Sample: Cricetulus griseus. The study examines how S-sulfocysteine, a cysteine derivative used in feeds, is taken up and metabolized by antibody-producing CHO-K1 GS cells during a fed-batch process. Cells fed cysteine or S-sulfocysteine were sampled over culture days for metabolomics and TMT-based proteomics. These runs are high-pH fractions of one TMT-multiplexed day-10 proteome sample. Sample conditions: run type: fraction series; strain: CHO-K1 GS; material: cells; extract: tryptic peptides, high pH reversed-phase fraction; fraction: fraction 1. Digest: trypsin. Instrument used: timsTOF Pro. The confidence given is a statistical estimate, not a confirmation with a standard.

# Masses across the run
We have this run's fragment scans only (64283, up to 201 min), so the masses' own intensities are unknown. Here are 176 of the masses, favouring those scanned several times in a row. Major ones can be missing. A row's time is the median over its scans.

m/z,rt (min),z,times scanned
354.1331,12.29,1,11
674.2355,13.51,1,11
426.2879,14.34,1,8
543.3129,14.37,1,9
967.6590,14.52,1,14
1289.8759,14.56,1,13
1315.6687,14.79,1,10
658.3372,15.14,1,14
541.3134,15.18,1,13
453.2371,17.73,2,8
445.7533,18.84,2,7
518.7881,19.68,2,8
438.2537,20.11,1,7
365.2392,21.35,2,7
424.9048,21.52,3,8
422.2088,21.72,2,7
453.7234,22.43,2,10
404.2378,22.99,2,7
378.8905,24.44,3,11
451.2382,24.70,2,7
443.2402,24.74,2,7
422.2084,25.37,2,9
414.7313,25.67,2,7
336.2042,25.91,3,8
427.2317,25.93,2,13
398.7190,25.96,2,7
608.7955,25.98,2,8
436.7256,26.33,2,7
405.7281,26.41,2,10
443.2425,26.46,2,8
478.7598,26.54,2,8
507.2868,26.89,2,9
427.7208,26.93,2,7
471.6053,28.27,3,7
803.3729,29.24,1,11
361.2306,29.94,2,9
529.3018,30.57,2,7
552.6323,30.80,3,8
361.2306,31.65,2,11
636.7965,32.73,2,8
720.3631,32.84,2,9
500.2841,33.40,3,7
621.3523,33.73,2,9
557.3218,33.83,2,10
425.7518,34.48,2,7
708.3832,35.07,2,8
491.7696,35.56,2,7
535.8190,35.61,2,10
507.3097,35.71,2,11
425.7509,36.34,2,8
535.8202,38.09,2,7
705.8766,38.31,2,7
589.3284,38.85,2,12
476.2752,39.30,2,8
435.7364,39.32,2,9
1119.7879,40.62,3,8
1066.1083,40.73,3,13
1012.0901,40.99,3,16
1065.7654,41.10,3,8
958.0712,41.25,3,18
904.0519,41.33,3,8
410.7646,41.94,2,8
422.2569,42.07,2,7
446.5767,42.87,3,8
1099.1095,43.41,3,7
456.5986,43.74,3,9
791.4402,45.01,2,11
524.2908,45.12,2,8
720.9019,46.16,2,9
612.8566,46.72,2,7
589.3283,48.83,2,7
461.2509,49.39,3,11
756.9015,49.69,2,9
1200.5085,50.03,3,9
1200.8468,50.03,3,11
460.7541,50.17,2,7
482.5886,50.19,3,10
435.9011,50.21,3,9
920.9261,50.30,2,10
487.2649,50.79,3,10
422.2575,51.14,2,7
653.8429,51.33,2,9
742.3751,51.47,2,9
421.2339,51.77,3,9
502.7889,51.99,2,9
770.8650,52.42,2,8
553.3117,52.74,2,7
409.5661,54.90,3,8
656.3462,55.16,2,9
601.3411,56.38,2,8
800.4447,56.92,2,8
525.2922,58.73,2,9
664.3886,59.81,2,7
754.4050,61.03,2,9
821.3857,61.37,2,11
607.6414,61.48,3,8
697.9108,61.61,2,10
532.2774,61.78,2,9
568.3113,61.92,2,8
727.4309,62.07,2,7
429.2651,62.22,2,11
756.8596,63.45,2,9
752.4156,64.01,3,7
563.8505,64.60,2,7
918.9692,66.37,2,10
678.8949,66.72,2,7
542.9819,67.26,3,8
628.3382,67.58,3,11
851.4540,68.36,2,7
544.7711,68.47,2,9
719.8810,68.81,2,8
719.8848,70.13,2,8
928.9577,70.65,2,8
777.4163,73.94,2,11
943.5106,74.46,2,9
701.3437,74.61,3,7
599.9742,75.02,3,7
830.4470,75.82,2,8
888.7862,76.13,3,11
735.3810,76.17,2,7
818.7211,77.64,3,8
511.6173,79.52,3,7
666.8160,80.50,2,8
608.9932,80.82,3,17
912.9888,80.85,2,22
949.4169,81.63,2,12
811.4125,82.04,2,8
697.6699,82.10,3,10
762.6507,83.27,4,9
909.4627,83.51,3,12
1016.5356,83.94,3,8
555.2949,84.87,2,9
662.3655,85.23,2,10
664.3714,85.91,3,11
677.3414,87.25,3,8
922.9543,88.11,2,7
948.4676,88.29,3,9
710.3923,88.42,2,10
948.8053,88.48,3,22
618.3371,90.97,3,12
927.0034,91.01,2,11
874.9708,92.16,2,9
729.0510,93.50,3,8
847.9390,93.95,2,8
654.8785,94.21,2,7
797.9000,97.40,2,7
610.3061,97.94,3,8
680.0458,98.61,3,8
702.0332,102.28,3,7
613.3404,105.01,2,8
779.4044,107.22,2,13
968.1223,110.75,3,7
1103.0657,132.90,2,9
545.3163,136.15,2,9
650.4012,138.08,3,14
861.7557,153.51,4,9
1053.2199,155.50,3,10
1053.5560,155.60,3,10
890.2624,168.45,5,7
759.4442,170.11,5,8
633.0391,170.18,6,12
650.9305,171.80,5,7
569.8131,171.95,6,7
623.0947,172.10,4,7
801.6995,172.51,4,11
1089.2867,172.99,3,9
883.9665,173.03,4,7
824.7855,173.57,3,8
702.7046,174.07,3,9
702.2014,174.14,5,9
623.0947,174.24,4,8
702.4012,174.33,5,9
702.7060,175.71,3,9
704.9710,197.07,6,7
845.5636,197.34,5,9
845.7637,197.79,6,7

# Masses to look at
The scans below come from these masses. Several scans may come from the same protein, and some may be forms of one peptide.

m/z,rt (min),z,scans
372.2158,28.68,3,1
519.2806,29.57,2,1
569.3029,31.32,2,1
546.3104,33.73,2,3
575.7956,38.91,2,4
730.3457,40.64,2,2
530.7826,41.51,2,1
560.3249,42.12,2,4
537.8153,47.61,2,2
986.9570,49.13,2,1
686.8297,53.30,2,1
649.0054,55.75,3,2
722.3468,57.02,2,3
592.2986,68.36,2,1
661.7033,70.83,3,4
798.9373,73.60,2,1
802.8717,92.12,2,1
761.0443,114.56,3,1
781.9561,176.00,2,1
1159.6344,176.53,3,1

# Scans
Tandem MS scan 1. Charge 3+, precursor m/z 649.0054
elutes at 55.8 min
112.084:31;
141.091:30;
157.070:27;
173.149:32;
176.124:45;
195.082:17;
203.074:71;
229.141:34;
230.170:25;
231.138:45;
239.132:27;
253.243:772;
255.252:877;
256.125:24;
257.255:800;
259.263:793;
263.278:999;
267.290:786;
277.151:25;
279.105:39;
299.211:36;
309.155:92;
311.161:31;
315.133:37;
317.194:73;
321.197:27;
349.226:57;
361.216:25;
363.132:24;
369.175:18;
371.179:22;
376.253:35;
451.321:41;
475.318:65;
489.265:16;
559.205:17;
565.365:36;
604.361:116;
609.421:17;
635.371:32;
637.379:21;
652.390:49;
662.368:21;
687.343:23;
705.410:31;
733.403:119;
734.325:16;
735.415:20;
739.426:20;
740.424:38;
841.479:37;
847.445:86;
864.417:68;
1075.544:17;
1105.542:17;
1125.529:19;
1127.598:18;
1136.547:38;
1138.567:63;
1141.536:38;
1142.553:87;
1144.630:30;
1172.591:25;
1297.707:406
Putative peptide: (tmtpro)-AVEENEETSSNK(tmtpro)
Reliability: highly likely, 90%
Source protein: Craniofacial development protein 1 (I79_018423, G3I4P0)
Fragment matches: y4-H2O++ at 361.22; b1 at 376.25; y1 at 451.32; b2 at 475.32; y2 at 565.37; b3 at 604.36; y3-NH3 at 635.37; y3 at 652.39; a4 at 705.41; b4 at 733.40; y4 at 739.43; b5 at 847.45; b7 at 1105.54

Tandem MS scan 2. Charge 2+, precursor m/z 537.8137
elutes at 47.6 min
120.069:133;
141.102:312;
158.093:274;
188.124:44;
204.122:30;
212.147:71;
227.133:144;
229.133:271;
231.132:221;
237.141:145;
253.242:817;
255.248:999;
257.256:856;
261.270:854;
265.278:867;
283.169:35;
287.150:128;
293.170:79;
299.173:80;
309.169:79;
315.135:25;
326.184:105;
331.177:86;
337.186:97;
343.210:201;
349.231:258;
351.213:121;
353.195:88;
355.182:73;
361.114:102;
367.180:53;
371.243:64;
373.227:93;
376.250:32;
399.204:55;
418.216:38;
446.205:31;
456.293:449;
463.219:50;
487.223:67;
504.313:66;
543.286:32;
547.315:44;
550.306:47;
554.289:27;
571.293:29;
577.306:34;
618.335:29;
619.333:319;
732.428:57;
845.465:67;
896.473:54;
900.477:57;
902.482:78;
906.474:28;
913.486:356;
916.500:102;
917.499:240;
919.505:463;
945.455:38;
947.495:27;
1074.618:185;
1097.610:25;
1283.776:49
Putative peptide: (tmtpro)-AQDIPAR
Reliability: highly likely, 90%
Source protein: Craniofacial development protein 1 (I79_018423, G3I4P0)
Fragment matches: y1-NH3 at 158.09; y2-NH3 at 229.13; y3-NH3 at 326.18; y3 at 343.21; b1 at 376.25; y4 at 456.29; b2 at 504.31; y5-NH3 at 554.29; b3 at 619.33; b4 at 732.43; p at 1074.62

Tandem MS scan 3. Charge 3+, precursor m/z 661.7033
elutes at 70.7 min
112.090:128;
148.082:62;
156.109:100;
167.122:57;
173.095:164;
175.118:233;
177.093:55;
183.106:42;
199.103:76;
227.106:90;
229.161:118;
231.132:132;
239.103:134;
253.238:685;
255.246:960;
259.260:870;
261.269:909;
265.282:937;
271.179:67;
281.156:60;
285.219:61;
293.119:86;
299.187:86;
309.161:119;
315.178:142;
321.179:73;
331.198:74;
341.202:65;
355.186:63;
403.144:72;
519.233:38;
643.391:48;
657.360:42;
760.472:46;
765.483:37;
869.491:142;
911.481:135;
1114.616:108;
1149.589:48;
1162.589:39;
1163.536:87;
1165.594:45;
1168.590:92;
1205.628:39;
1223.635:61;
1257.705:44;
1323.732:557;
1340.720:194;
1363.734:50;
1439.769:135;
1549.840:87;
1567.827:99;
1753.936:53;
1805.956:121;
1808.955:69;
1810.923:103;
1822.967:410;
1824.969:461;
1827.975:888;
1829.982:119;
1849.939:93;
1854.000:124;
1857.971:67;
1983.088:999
Putative peptide: (tmtpro)-EAVRPEAGPEVQQLR
Reliability: highly likely, 90%
Source protein: Kelch-like protein 42 (Klhl42, A0A3L7H694)
Fragment matches: y1 at 175.12; y2-NH3 at 271.18; y5 at 643.39; b4 at 760.47; y7 at 869.49; b8 at 1114.62; y11-H2O at 1205.63; y11 at 1223.64; b10 at 1340.72; b11 at 1439.77; y14 at 1549.84; b12 at 1567.83; b14 at 1808.96; p at 1983.09

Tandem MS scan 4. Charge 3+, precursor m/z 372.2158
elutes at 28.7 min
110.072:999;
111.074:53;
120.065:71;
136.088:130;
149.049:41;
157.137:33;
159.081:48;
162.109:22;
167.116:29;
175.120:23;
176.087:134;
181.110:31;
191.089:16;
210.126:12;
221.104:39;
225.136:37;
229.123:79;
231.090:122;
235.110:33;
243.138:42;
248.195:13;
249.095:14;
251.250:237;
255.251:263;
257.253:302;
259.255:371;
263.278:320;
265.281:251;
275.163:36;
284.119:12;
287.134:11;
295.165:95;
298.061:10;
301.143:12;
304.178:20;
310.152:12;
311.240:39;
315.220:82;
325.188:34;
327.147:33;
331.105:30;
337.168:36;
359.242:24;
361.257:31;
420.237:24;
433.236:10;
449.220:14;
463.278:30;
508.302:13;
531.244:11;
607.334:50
Putative peptide: (tmtpro)-DAQHALR
Reliability: more likely than not, 70%
Source protein: Replication factor C subunit 3 (Rfc3, A0A061I1V0), if the peptide is right
Fragment matches: imm H at 110.07; imm H iso1 at 111.07; y1 at 175.12; y3 at 359.24; b1 at 420.24; a2 at 463.28; y5-NH3 at 607.33

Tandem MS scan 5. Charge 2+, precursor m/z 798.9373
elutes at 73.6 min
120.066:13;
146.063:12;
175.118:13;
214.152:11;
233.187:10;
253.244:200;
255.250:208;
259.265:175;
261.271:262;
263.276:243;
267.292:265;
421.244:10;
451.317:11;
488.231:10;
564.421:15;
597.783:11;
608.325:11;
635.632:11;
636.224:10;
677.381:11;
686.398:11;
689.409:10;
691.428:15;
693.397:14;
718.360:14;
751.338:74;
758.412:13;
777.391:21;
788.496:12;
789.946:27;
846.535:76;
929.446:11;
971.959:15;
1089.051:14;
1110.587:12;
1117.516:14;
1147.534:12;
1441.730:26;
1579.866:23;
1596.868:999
Putative peptide: (tmtpro)-DDTDPGQLK(tmtpro)
Reliability: highly likely, 90%
Source protein: Origin recognition complex subunit 5 (Orc5, Q4U3P9)
Fragment matches: y1 at 451.32; a3 at 608.33; b4 at 751.34; p-H2O++ at 789.95; y5 at 846.54; p at 1596.87

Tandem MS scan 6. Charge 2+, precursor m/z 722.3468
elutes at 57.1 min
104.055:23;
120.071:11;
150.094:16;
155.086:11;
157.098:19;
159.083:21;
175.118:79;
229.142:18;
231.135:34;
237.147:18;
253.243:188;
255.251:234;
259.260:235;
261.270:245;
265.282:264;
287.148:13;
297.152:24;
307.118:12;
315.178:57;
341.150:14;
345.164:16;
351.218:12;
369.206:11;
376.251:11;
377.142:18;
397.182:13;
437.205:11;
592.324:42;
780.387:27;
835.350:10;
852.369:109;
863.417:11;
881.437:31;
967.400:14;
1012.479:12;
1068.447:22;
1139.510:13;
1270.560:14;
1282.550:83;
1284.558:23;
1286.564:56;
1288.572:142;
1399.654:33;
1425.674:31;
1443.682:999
Putative peptide: (tmtpro)-ATDMGTMQER
Reliability: highly likely, 90%
Source protein: ATP synthase subunit beta (I79_013474, G3HRN0)
Fragment matches: imm M at 104.06; y1 at 175.12; b1 at 376.25; b3 at 592.32; b5 at 780.39; y7-NH3 at 835.35; y7 at 852.37; b6-H2O at 863.42; b6 at 881.44; y8 at 967.40; b7 at 1012.48; y9 at 1068.45; p at 1443.68

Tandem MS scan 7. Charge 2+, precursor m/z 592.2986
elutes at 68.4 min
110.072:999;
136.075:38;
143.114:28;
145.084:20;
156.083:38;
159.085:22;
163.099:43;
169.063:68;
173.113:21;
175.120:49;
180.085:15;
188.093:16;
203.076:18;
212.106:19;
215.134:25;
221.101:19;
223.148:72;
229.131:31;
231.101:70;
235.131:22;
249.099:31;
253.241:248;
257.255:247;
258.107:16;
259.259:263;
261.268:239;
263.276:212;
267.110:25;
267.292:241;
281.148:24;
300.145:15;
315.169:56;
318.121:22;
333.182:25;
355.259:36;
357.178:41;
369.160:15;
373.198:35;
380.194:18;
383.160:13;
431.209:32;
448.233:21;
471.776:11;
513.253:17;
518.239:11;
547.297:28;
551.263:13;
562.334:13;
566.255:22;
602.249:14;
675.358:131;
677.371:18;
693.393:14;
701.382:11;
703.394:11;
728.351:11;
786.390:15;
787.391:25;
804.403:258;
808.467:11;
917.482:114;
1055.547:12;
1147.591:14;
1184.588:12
Putative peptide: (ac)-SHLEGAVLC(cam)R
Reliability: almost certain, 99%
Source protein: Origin recognition complex subunit 5 (Orc5, Q4U3P9)
Fragment matches: imm H at 110.07; y1 at 175.12; b2-H2O at 249.10; EGA internal at 258.11; b2 at 267.11; y2-NH3 at 318.12; EGAV internal at 357.18; b3 at 380.19; y3-NH3 at 431.21; y3 at 448.23; y4 at 547.30; b5 at 566.26; y6 at 675.36; y7-H2O at 786.39; y7-NH3 at 787.39; y7 at 804.40; y8 at 917.48

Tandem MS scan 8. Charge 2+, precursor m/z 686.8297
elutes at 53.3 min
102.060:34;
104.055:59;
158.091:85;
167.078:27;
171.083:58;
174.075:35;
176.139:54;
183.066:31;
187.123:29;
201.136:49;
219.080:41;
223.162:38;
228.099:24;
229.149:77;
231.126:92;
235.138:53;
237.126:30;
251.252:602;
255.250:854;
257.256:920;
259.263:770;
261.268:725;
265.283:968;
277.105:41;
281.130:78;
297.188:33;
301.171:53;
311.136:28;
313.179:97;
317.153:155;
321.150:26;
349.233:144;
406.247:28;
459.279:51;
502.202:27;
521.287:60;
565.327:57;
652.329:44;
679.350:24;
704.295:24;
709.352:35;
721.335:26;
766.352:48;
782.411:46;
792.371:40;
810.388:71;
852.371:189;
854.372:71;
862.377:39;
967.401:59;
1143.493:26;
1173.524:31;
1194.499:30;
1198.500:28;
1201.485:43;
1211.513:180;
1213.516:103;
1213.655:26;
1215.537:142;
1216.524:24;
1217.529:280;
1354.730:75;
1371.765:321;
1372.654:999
Against scan 6, the neutral mass is about 71.03 Da lighter. The peaks in common include scan 6's y7 and y8. Moved by the same mass: that scan's b3 to 521.29 (b2 here), b5 to 709.35 (b4 here), b6 to 810.39 (b5 here).
Putative peptide: (tmtpro)-TDMGTMQER
Reliability: more likely than not, 75%
Source protein: ATP synthase subunit beta (I79_013474, G3HRN0), if the peptide is right
Fragment matches: imm M at 104.06; y1-NH3 at 158.09; b2 at 521.29; b3 at 652.33; y6-NH3 at 704.30; b4 at 709.35; y6 at 721.34; b5 at 810.39; y7 at 852.37; y8 at 967.40; p at 1372.65

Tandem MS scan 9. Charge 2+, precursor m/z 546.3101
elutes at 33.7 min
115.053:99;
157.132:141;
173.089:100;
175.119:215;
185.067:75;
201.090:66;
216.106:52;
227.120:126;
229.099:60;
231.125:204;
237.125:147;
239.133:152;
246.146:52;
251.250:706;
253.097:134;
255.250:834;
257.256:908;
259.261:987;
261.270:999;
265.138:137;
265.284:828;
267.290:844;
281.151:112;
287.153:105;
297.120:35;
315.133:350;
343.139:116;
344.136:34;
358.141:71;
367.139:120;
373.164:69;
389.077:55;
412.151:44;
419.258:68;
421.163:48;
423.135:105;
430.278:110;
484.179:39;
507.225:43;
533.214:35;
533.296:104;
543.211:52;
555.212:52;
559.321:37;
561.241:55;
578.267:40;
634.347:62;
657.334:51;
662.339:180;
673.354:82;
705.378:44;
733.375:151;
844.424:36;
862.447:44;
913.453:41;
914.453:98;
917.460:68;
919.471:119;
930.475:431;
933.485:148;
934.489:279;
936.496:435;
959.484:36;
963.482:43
Putative peptide: (tmtpro)-NNEALAR
Reliability: highly likely, 90%
Source protein: Integrin alpha-V (Itgav, A0A9J7JSN3)
Fragment matches: y1 at 175.12; b1 at 419.26; y4 at 430.28; b2 at 533.30; y5 at 559.32; a3 at 634.35; b3 at 662.34; y6 at 673.35; a4 at 705.38; b4 at 733.38

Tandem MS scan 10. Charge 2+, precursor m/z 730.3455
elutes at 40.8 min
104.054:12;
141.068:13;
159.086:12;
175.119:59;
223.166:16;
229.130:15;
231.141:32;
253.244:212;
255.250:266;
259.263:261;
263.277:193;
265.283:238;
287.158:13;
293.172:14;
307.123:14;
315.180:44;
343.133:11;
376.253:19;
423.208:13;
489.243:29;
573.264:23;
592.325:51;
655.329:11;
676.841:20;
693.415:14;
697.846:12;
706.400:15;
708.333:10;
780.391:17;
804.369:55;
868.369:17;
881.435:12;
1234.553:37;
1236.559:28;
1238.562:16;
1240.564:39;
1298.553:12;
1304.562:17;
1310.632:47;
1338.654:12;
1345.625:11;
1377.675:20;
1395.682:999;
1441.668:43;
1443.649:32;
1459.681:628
Against scan 6, this peptide measures about 16.00 Da heavier. Recurring here: scan 6's b1, b3, b5, b6 and y1. Shifted by that mass: scan 6's y7 to 868.37.
Putative peptide: (tmtpro)-ATDMGTM(ox)QER
Reliability: more likely than not, 75%
Source protein: ATP synthase subunit beta (I79_013474, G3HRN0), if the peptide is right
Fragment matches: imm M at 104.05; y1 at 175.12; b1 at 376.25; b3 at 592.33; b5 at 780.39; y7-CH4SO at 804.37; y7 at 868.37; b6 at 881.44; p at 1459.68

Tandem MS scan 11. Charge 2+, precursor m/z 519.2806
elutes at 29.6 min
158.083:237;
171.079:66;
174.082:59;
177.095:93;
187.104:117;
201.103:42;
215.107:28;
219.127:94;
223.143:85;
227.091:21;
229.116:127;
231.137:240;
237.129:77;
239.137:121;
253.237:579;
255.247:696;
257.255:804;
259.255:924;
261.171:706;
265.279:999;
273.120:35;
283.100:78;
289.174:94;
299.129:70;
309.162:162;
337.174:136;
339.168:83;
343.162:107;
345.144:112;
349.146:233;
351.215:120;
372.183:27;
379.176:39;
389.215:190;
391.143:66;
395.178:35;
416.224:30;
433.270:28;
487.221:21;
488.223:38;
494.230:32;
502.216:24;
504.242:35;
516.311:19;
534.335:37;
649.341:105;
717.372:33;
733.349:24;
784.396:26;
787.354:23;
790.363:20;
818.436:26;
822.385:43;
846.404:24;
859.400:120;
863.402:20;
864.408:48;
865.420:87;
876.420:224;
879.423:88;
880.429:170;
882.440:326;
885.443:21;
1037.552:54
Putative peptide: (tmtpro)-GATDVDR
Reliability: highly likely, 85%
Source protein: Integrin alpha-V (Itgav, A0A9J7JSN3)
Fragment matches: y2-NH3 at 273.12; y3-NH3 at 372.18; y3 at 389.22; b2 at 433.27; y4-NH3 at 487.22; y4 at 504.24; b3-H2O at 516.31; b4 at 649.34; p at 1037.55

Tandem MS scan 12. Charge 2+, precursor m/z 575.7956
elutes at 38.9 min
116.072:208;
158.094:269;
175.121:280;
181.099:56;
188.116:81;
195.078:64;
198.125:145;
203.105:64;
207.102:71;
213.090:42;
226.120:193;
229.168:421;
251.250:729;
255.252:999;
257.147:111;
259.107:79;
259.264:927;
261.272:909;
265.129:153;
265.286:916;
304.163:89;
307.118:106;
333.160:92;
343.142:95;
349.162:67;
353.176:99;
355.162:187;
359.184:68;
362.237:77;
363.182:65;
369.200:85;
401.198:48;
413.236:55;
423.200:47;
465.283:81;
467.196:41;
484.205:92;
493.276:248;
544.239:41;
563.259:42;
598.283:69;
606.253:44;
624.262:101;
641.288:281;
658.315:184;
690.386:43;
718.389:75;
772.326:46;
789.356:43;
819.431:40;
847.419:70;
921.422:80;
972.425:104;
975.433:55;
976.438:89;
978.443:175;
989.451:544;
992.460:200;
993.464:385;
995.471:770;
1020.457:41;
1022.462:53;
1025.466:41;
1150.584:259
Putative peptide: (tmtpro)-GMPQEER
Reliability: highly likely, 90%
Source protein: RNA helicase (H671_3g9859, A0A061IEQ4)
Fragment matches: y1-NH3 at 158.09; y1 at 175.12; y2 at 304.16; b1 at 362.24; a2 at 465.28; b2 at 493.28; y4-NH3 at 544.24; y5-NH3 at 641.29; y5 at 658.32; b4 at 718.39; y6-NH3 at 772.33; y6 at 789.36; p at 1150.58

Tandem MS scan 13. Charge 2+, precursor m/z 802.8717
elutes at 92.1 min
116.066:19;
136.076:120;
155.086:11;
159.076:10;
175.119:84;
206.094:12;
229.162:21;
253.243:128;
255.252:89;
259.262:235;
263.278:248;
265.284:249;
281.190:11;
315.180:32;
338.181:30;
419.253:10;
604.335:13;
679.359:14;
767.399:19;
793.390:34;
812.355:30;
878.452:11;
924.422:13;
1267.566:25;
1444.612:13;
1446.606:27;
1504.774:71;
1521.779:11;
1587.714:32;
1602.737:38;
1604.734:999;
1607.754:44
Putative peptide: (tmtpro)-NMQDMVEDYR
Reliability: highly likely, 90%
Source protein: Keratin, type II cytoskeletal 1 (KRT1, P04264, Homo sapiens) (or a close relative), a common contaminant
Fragment matches: imm Y at 136.08; y1 at 175.12; y2 at 338.18; b1 at 419.25; b4 at 793.39; y6 at 812.36; b5 at 924.42; b8 at 1267.57; p at 1604.73

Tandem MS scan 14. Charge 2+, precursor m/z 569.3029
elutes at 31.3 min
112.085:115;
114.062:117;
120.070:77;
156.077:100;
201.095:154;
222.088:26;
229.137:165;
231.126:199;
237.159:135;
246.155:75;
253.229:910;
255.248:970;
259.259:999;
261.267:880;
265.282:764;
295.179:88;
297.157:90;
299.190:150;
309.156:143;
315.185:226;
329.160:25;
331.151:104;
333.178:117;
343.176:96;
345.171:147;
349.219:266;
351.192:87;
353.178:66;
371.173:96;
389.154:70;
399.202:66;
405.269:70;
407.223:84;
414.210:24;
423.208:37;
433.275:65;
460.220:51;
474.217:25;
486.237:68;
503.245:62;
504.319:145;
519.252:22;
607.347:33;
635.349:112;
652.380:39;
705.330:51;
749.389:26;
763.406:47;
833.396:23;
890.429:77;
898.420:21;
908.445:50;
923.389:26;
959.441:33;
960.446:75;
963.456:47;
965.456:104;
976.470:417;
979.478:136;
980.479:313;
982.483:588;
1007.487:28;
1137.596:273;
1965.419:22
Putative peptide: (tmtpro)-QAMQEAR
Reliability: less likely, 35%
Source protein: Single-pass membrane and coiled-coil domain-containing protein 4 (Smco4, A0A9J7FVK8), if the peptide is right
Fragment matches: imm R-NH3 at 112.09; y2 at 246.16; y6++ at 353.18; b1 at 433.28; y4-NH3 at 486.24; b2 at 504.32; a3 at 607.35; b3 at 635.35; y6 at 705.33; b4 at 763.41; p at 1137.60

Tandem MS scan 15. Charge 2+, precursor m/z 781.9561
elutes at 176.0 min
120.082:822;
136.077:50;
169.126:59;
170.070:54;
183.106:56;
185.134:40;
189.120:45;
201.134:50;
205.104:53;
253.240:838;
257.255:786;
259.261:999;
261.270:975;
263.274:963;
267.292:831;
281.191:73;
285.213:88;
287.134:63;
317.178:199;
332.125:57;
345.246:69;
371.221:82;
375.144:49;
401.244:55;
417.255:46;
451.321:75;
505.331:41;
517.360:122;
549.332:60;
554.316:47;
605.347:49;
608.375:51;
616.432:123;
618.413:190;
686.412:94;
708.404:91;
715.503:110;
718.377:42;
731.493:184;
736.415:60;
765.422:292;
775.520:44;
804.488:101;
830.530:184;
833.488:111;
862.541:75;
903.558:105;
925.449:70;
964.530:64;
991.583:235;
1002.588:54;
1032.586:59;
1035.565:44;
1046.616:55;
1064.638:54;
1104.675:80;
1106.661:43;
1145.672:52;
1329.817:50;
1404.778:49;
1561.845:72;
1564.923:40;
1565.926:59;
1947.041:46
Putative peptide: (tmtpro)-TVLIMELINNV
Reliability: more likely than not, 65%
Source protein: ATP synthase subunit beta (I79_013474, G3HRN0), if the peptide is right
Fragment matches: b2 at 505.33; b3 at 618.41; b4 at 731.49; b5 at 862.54; b6 at 991.58; b7 at 1104.68

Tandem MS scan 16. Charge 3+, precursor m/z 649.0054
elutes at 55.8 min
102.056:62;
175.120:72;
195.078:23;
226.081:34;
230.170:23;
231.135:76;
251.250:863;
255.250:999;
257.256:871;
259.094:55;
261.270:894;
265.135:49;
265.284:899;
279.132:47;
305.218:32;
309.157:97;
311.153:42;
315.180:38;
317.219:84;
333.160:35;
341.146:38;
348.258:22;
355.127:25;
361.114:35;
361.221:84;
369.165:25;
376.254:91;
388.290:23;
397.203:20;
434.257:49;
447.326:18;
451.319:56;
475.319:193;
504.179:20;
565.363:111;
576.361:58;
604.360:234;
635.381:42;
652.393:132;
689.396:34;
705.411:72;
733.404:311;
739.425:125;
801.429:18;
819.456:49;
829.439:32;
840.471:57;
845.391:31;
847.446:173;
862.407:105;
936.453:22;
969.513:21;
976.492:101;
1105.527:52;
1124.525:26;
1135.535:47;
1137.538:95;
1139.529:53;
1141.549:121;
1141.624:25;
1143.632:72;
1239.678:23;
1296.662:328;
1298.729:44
The same precursor as scan 1 and at about the same time. Recurring here: that scan's b3, b4, b5, b7, y1, y2, y3 and y4.
Putative peptide: (tmtpro)-AVEENEETSSNK(tmtpro)
Reliability: almost certain, 99%
Source protein: Craniofacial development protein 1 (I79_018423, G3I4P0)
Fragment matches: imm E at 102.06; a1 at 348.26; b1 at 376.25; a2 at 447.33; y1 at 451.32; b2 at 475.32; y2 at 565.36; a3 at 576.36; b3 at 604.36; y3 at 652.39; a4 at 705.41; b4 at 733.40; y4 at 739.43; a5 at 819.46; b5-H2O at 829.44; y5 at 840.47; b5 at 847.45; y6 at 969.51; b6 at 976.49; b7 at 1105.53

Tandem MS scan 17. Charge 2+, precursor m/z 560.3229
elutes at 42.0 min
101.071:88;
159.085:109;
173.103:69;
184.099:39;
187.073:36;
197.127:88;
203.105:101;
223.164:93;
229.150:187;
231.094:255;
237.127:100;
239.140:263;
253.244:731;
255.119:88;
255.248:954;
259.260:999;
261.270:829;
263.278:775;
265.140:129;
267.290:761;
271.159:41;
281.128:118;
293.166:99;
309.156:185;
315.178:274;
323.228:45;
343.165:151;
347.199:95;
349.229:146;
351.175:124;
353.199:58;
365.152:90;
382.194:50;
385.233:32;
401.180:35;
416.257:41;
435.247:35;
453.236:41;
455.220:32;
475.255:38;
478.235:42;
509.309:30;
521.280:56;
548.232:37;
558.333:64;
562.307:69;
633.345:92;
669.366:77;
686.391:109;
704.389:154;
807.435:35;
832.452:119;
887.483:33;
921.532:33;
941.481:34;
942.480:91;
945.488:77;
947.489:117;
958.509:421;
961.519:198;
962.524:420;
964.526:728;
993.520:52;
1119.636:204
Putative peptide: (tmtpro)-EQAAQLR
Reliability: highly likely, 85%
Alternatives: (tmtpro)-EQAAQIR, less likely, 5%
Source protein: Replication factor C subunit 3 (Rfc3, A0A061I1V0)
Fragment matches (top candidate): imm Q at 101.07; y5-NH3++ at 271.16; y3 at 416.26; y5 at 558.33; b2 at 562.31; b3 at 633.35; y6-NH3 at 669.37; y6 at 686.39; b4 at 704.39; b5 at 832.45; p at 1119.64

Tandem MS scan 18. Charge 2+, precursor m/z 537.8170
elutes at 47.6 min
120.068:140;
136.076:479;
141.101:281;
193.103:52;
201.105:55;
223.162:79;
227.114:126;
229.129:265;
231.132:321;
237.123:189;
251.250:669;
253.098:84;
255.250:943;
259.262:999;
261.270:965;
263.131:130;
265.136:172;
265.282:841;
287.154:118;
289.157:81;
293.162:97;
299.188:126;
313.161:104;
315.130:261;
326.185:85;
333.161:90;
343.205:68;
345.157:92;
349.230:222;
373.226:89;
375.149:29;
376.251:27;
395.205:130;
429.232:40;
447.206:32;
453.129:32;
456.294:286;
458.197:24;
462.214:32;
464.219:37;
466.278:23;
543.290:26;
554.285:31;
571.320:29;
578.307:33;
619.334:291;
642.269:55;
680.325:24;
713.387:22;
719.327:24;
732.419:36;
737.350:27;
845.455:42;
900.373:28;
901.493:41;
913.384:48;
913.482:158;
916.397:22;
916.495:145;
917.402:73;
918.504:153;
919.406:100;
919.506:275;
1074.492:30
Same precursor as scan 2 and at about the same time. Shared peaks include that scan's b1, b3, b4, y3 and y4.
Putative peptide: (tmtpro)-AQDIPAR
Reliability: highly likely, 90%
Source protein: Craniofacial development protein 1 (I79_018423, G3I4P0)
Fragment matches: y2-NH3 at 229.13; y3-NH3 at 326.19; y3 at 343.21; b1 at 376.25; y4 at 456.29; y5-NH3 at 554.29; y5 at 571.32; b3 at 619.33; b4 at 732.42

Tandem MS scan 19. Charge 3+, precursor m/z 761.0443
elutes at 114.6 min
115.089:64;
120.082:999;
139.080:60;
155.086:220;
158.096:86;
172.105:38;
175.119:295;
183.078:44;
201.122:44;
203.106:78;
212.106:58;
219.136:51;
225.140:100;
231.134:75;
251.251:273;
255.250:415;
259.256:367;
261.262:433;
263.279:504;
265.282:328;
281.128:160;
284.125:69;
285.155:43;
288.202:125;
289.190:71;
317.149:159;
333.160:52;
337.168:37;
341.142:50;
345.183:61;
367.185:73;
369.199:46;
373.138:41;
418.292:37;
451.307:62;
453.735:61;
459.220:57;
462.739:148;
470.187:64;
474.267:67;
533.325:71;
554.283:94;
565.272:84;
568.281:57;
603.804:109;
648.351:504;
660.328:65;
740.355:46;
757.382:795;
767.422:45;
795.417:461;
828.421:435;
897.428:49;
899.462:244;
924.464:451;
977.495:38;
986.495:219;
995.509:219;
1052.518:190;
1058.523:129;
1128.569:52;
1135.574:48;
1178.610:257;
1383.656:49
Putative peptide: (tmtpro)-LDDFEAGTAASAAPGEADLR
Reliability: almost certain, 99%
Source protein: FAS-associated death domain protein (Fadd, G3HQ71)
Fragment matches: imm F at 120.08; y1 at 175.12; PGE internal at 284.13; y2 at 288.20; GEAD internal at 373.14; b1 at 418.29; PGEAD internal at 470.19; y4 at 474.27; b2 at 533.33; b3 at 648.35; y6 at 660.33; y7-NH3 at 740.36; y7 at 757.38; a4 at 767.42; b4 at 795.42; y8 at 828.42; y9 at 899.46; b5 at 924.46; b6-H2O at 977.50; y10 at 986.50; b6 at 995.51; b7 at 1052.52; y12 at 1128.57; b8-H2O at 1135.57

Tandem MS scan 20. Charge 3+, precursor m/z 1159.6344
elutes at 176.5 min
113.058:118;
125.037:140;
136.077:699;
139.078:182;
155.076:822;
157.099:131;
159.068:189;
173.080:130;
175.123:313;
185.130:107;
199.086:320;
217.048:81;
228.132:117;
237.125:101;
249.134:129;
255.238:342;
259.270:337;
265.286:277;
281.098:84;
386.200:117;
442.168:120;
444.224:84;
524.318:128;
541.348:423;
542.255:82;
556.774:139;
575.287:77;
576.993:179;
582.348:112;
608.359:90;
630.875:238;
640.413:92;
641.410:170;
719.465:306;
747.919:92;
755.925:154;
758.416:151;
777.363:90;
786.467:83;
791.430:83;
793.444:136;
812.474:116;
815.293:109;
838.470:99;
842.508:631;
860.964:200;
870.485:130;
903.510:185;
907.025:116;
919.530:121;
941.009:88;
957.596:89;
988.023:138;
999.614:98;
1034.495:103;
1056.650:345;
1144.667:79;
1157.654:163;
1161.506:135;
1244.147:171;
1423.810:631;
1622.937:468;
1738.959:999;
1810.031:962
Putative peptide: (tmtpro)-STLLSNLAGVYSEVAAYEFTTLTTVPGVIR
Reliability: about even, 60%
Source protein: Developmentally-regulated GTP-binding protein 1 (Drg1, A0A8C2QJB1), if the peptide is right
Fragment matches: imm Y at 136.08; y5-NH3 at 524.32; y5 at 541.35; y6 at 640.41; b4 at 719.47; y8 at 842.51; y16-H2O++ at 860.96; b6-NH3 at 903.51; y10 at 1056.65; b9-NH3 at 1144.67; b11 at 1423.81; b14 at 1738.96

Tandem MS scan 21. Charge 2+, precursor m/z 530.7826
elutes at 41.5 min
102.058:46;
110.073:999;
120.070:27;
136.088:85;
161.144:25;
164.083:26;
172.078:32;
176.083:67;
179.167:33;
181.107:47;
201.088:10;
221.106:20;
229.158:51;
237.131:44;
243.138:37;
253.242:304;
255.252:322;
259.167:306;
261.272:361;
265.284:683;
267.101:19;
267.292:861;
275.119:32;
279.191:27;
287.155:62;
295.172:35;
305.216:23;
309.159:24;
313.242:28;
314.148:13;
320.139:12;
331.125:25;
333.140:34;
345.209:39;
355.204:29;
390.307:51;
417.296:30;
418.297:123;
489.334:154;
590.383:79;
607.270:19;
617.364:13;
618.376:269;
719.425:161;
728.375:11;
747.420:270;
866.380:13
Putative peptide: (tmtpro)-LAEEHAS
Reliability: highly likely, 85%
Source protein: ATP synthase subunit beta (I79_013474, G3HRN0)
Fragment matches: imm H at 110.07; cleaved tag at 305.22; y3 at 314.15; b1 at 418.30; b2 at 489.33; a3 at 590.38; b3 at 618.38; a4 at 719.43; b4 at 747.42

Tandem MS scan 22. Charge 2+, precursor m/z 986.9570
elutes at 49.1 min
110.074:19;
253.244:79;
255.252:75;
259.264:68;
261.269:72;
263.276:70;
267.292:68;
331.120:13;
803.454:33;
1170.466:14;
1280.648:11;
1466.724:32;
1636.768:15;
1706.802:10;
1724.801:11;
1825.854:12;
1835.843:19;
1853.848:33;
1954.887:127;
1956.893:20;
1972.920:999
Putative peptide: (tmtpro)-EQLQPHENGEGNSET
Reliability: highly likely, 90%
Source protein: Integrin alpha-V (Itgav, A0A9J7JSN3)
Fragment matches: b4 at 803.45; y11 at 1170.47; b8 at 1280.65; b10 at 1466.72; b13-H2O at 1706.80; b13 at 1724.80; a14 at 1825.85; b14-H2O at 1835.84; b14 at 1853.85

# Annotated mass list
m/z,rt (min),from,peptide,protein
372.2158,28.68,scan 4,(tmtpro)-DAQHALR (uncertain),"Rfc3, if the peptide is right"
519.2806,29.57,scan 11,(tmtpro)-GATDVDR,Itgav
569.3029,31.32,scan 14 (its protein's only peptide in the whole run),(tmtpro)-QAMQEAR (only a guess),"Smco4, if the peptide is right (rests on one peptide)"
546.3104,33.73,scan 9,(tmtpro)-NNEALAR,Itgav
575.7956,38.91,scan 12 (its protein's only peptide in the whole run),(tmtpro)-GMPQEER,RNA helicase (A0A061IEQ4) (rests on one peptide)
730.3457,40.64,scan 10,(tmtpro)-ATDMGTM(ox)QER (uncertain),"ATP synthase subunit beta (G3HRN0), if the peptide is right"
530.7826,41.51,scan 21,(tmtpro)-LAEEHAS,ATP synthase subunit beta (G3HRN0)
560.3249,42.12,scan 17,(tmtpro)-EQAAQLR,Rfc3
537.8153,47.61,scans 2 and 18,(tmtpro)-AQDIPAR,Craniofacial development protein 1 (G3I4P0)
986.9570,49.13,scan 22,(tmtpro)-EQLQPHENGEGNSET,Itgav
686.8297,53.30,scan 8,(tmtpro)-TDMGTMQER (uncertain),"ATP synthase subunit beta (G3HRN0), if the peptide is right"
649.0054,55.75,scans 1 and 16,(tmtpro)-AVEENEETSSNK(tmtpro),Craniofacial development protein 1 (G3I4P0)
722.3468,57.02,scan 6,(tmtpro)-ATDMGTMQER,ATP synthase subunit beta (G3HRN0)
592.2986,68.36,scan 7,(ac)-SHLEGAVLC(cam)R,Orc5
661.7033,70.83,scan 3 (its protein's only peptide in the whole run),(tmtpro)-EAVRPEAGPEVQQLR,Klhl42 (rests on one peptide)
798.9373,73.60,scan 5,(tmtpro)-DDTDPGQLK(tmtpro),Orc5
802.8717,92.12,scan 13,(tmtpro)-NMQDMVEDYR,"KRT1 of Homo sapiens (or a close relative), a contaminant"
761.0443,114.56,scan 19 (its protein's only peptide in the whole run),(tmtpro)-LDDFEAGTAASAAPGEADLR,Fadd (rests on one peptide)
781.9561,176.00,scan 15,(tmtpro)-TVLIMELINNV (uncertain),"ATP synthase subunit beta (G3HRN0), if the peptide is right"
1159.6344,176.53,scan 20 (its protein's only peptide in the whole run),(tmtpro)-STLLSNLAGVYSEVAAYEFTTLTTVPGVIR (uncertain),"Drg1, if the peptide is right (rests on one peptide)"

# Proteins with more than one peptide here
- Scans 1, 2, 16 and 18: 2 peptides of Craniofacial development protein 1 (I79_018423, G3I4P0). These scans cover residues 55-61 and 132-143 of its 339 residues.
- Scans 5 and 7: 2 peptides of Origin recognition complex subunit 5 (Orc5, Q4U3P9). These scans cover residues 2-11 and 284-292 of its 435 residues.
- Scans 6 and 21: 2 peptides of ATP synthase subunit beta (I79_013474, G3HRN0). These scans cover residues 341-350 and 528-534 of its 534 residues. Scans 8, 10 and 15 may belong here too.
- Scans 9, 11 and 22: 3 peptides of Integrin alpha-V (Itgav, A0A9J7JSN3). These scans cover residues 440-446, 689-695 and 1029-1043 of its 1043 residues.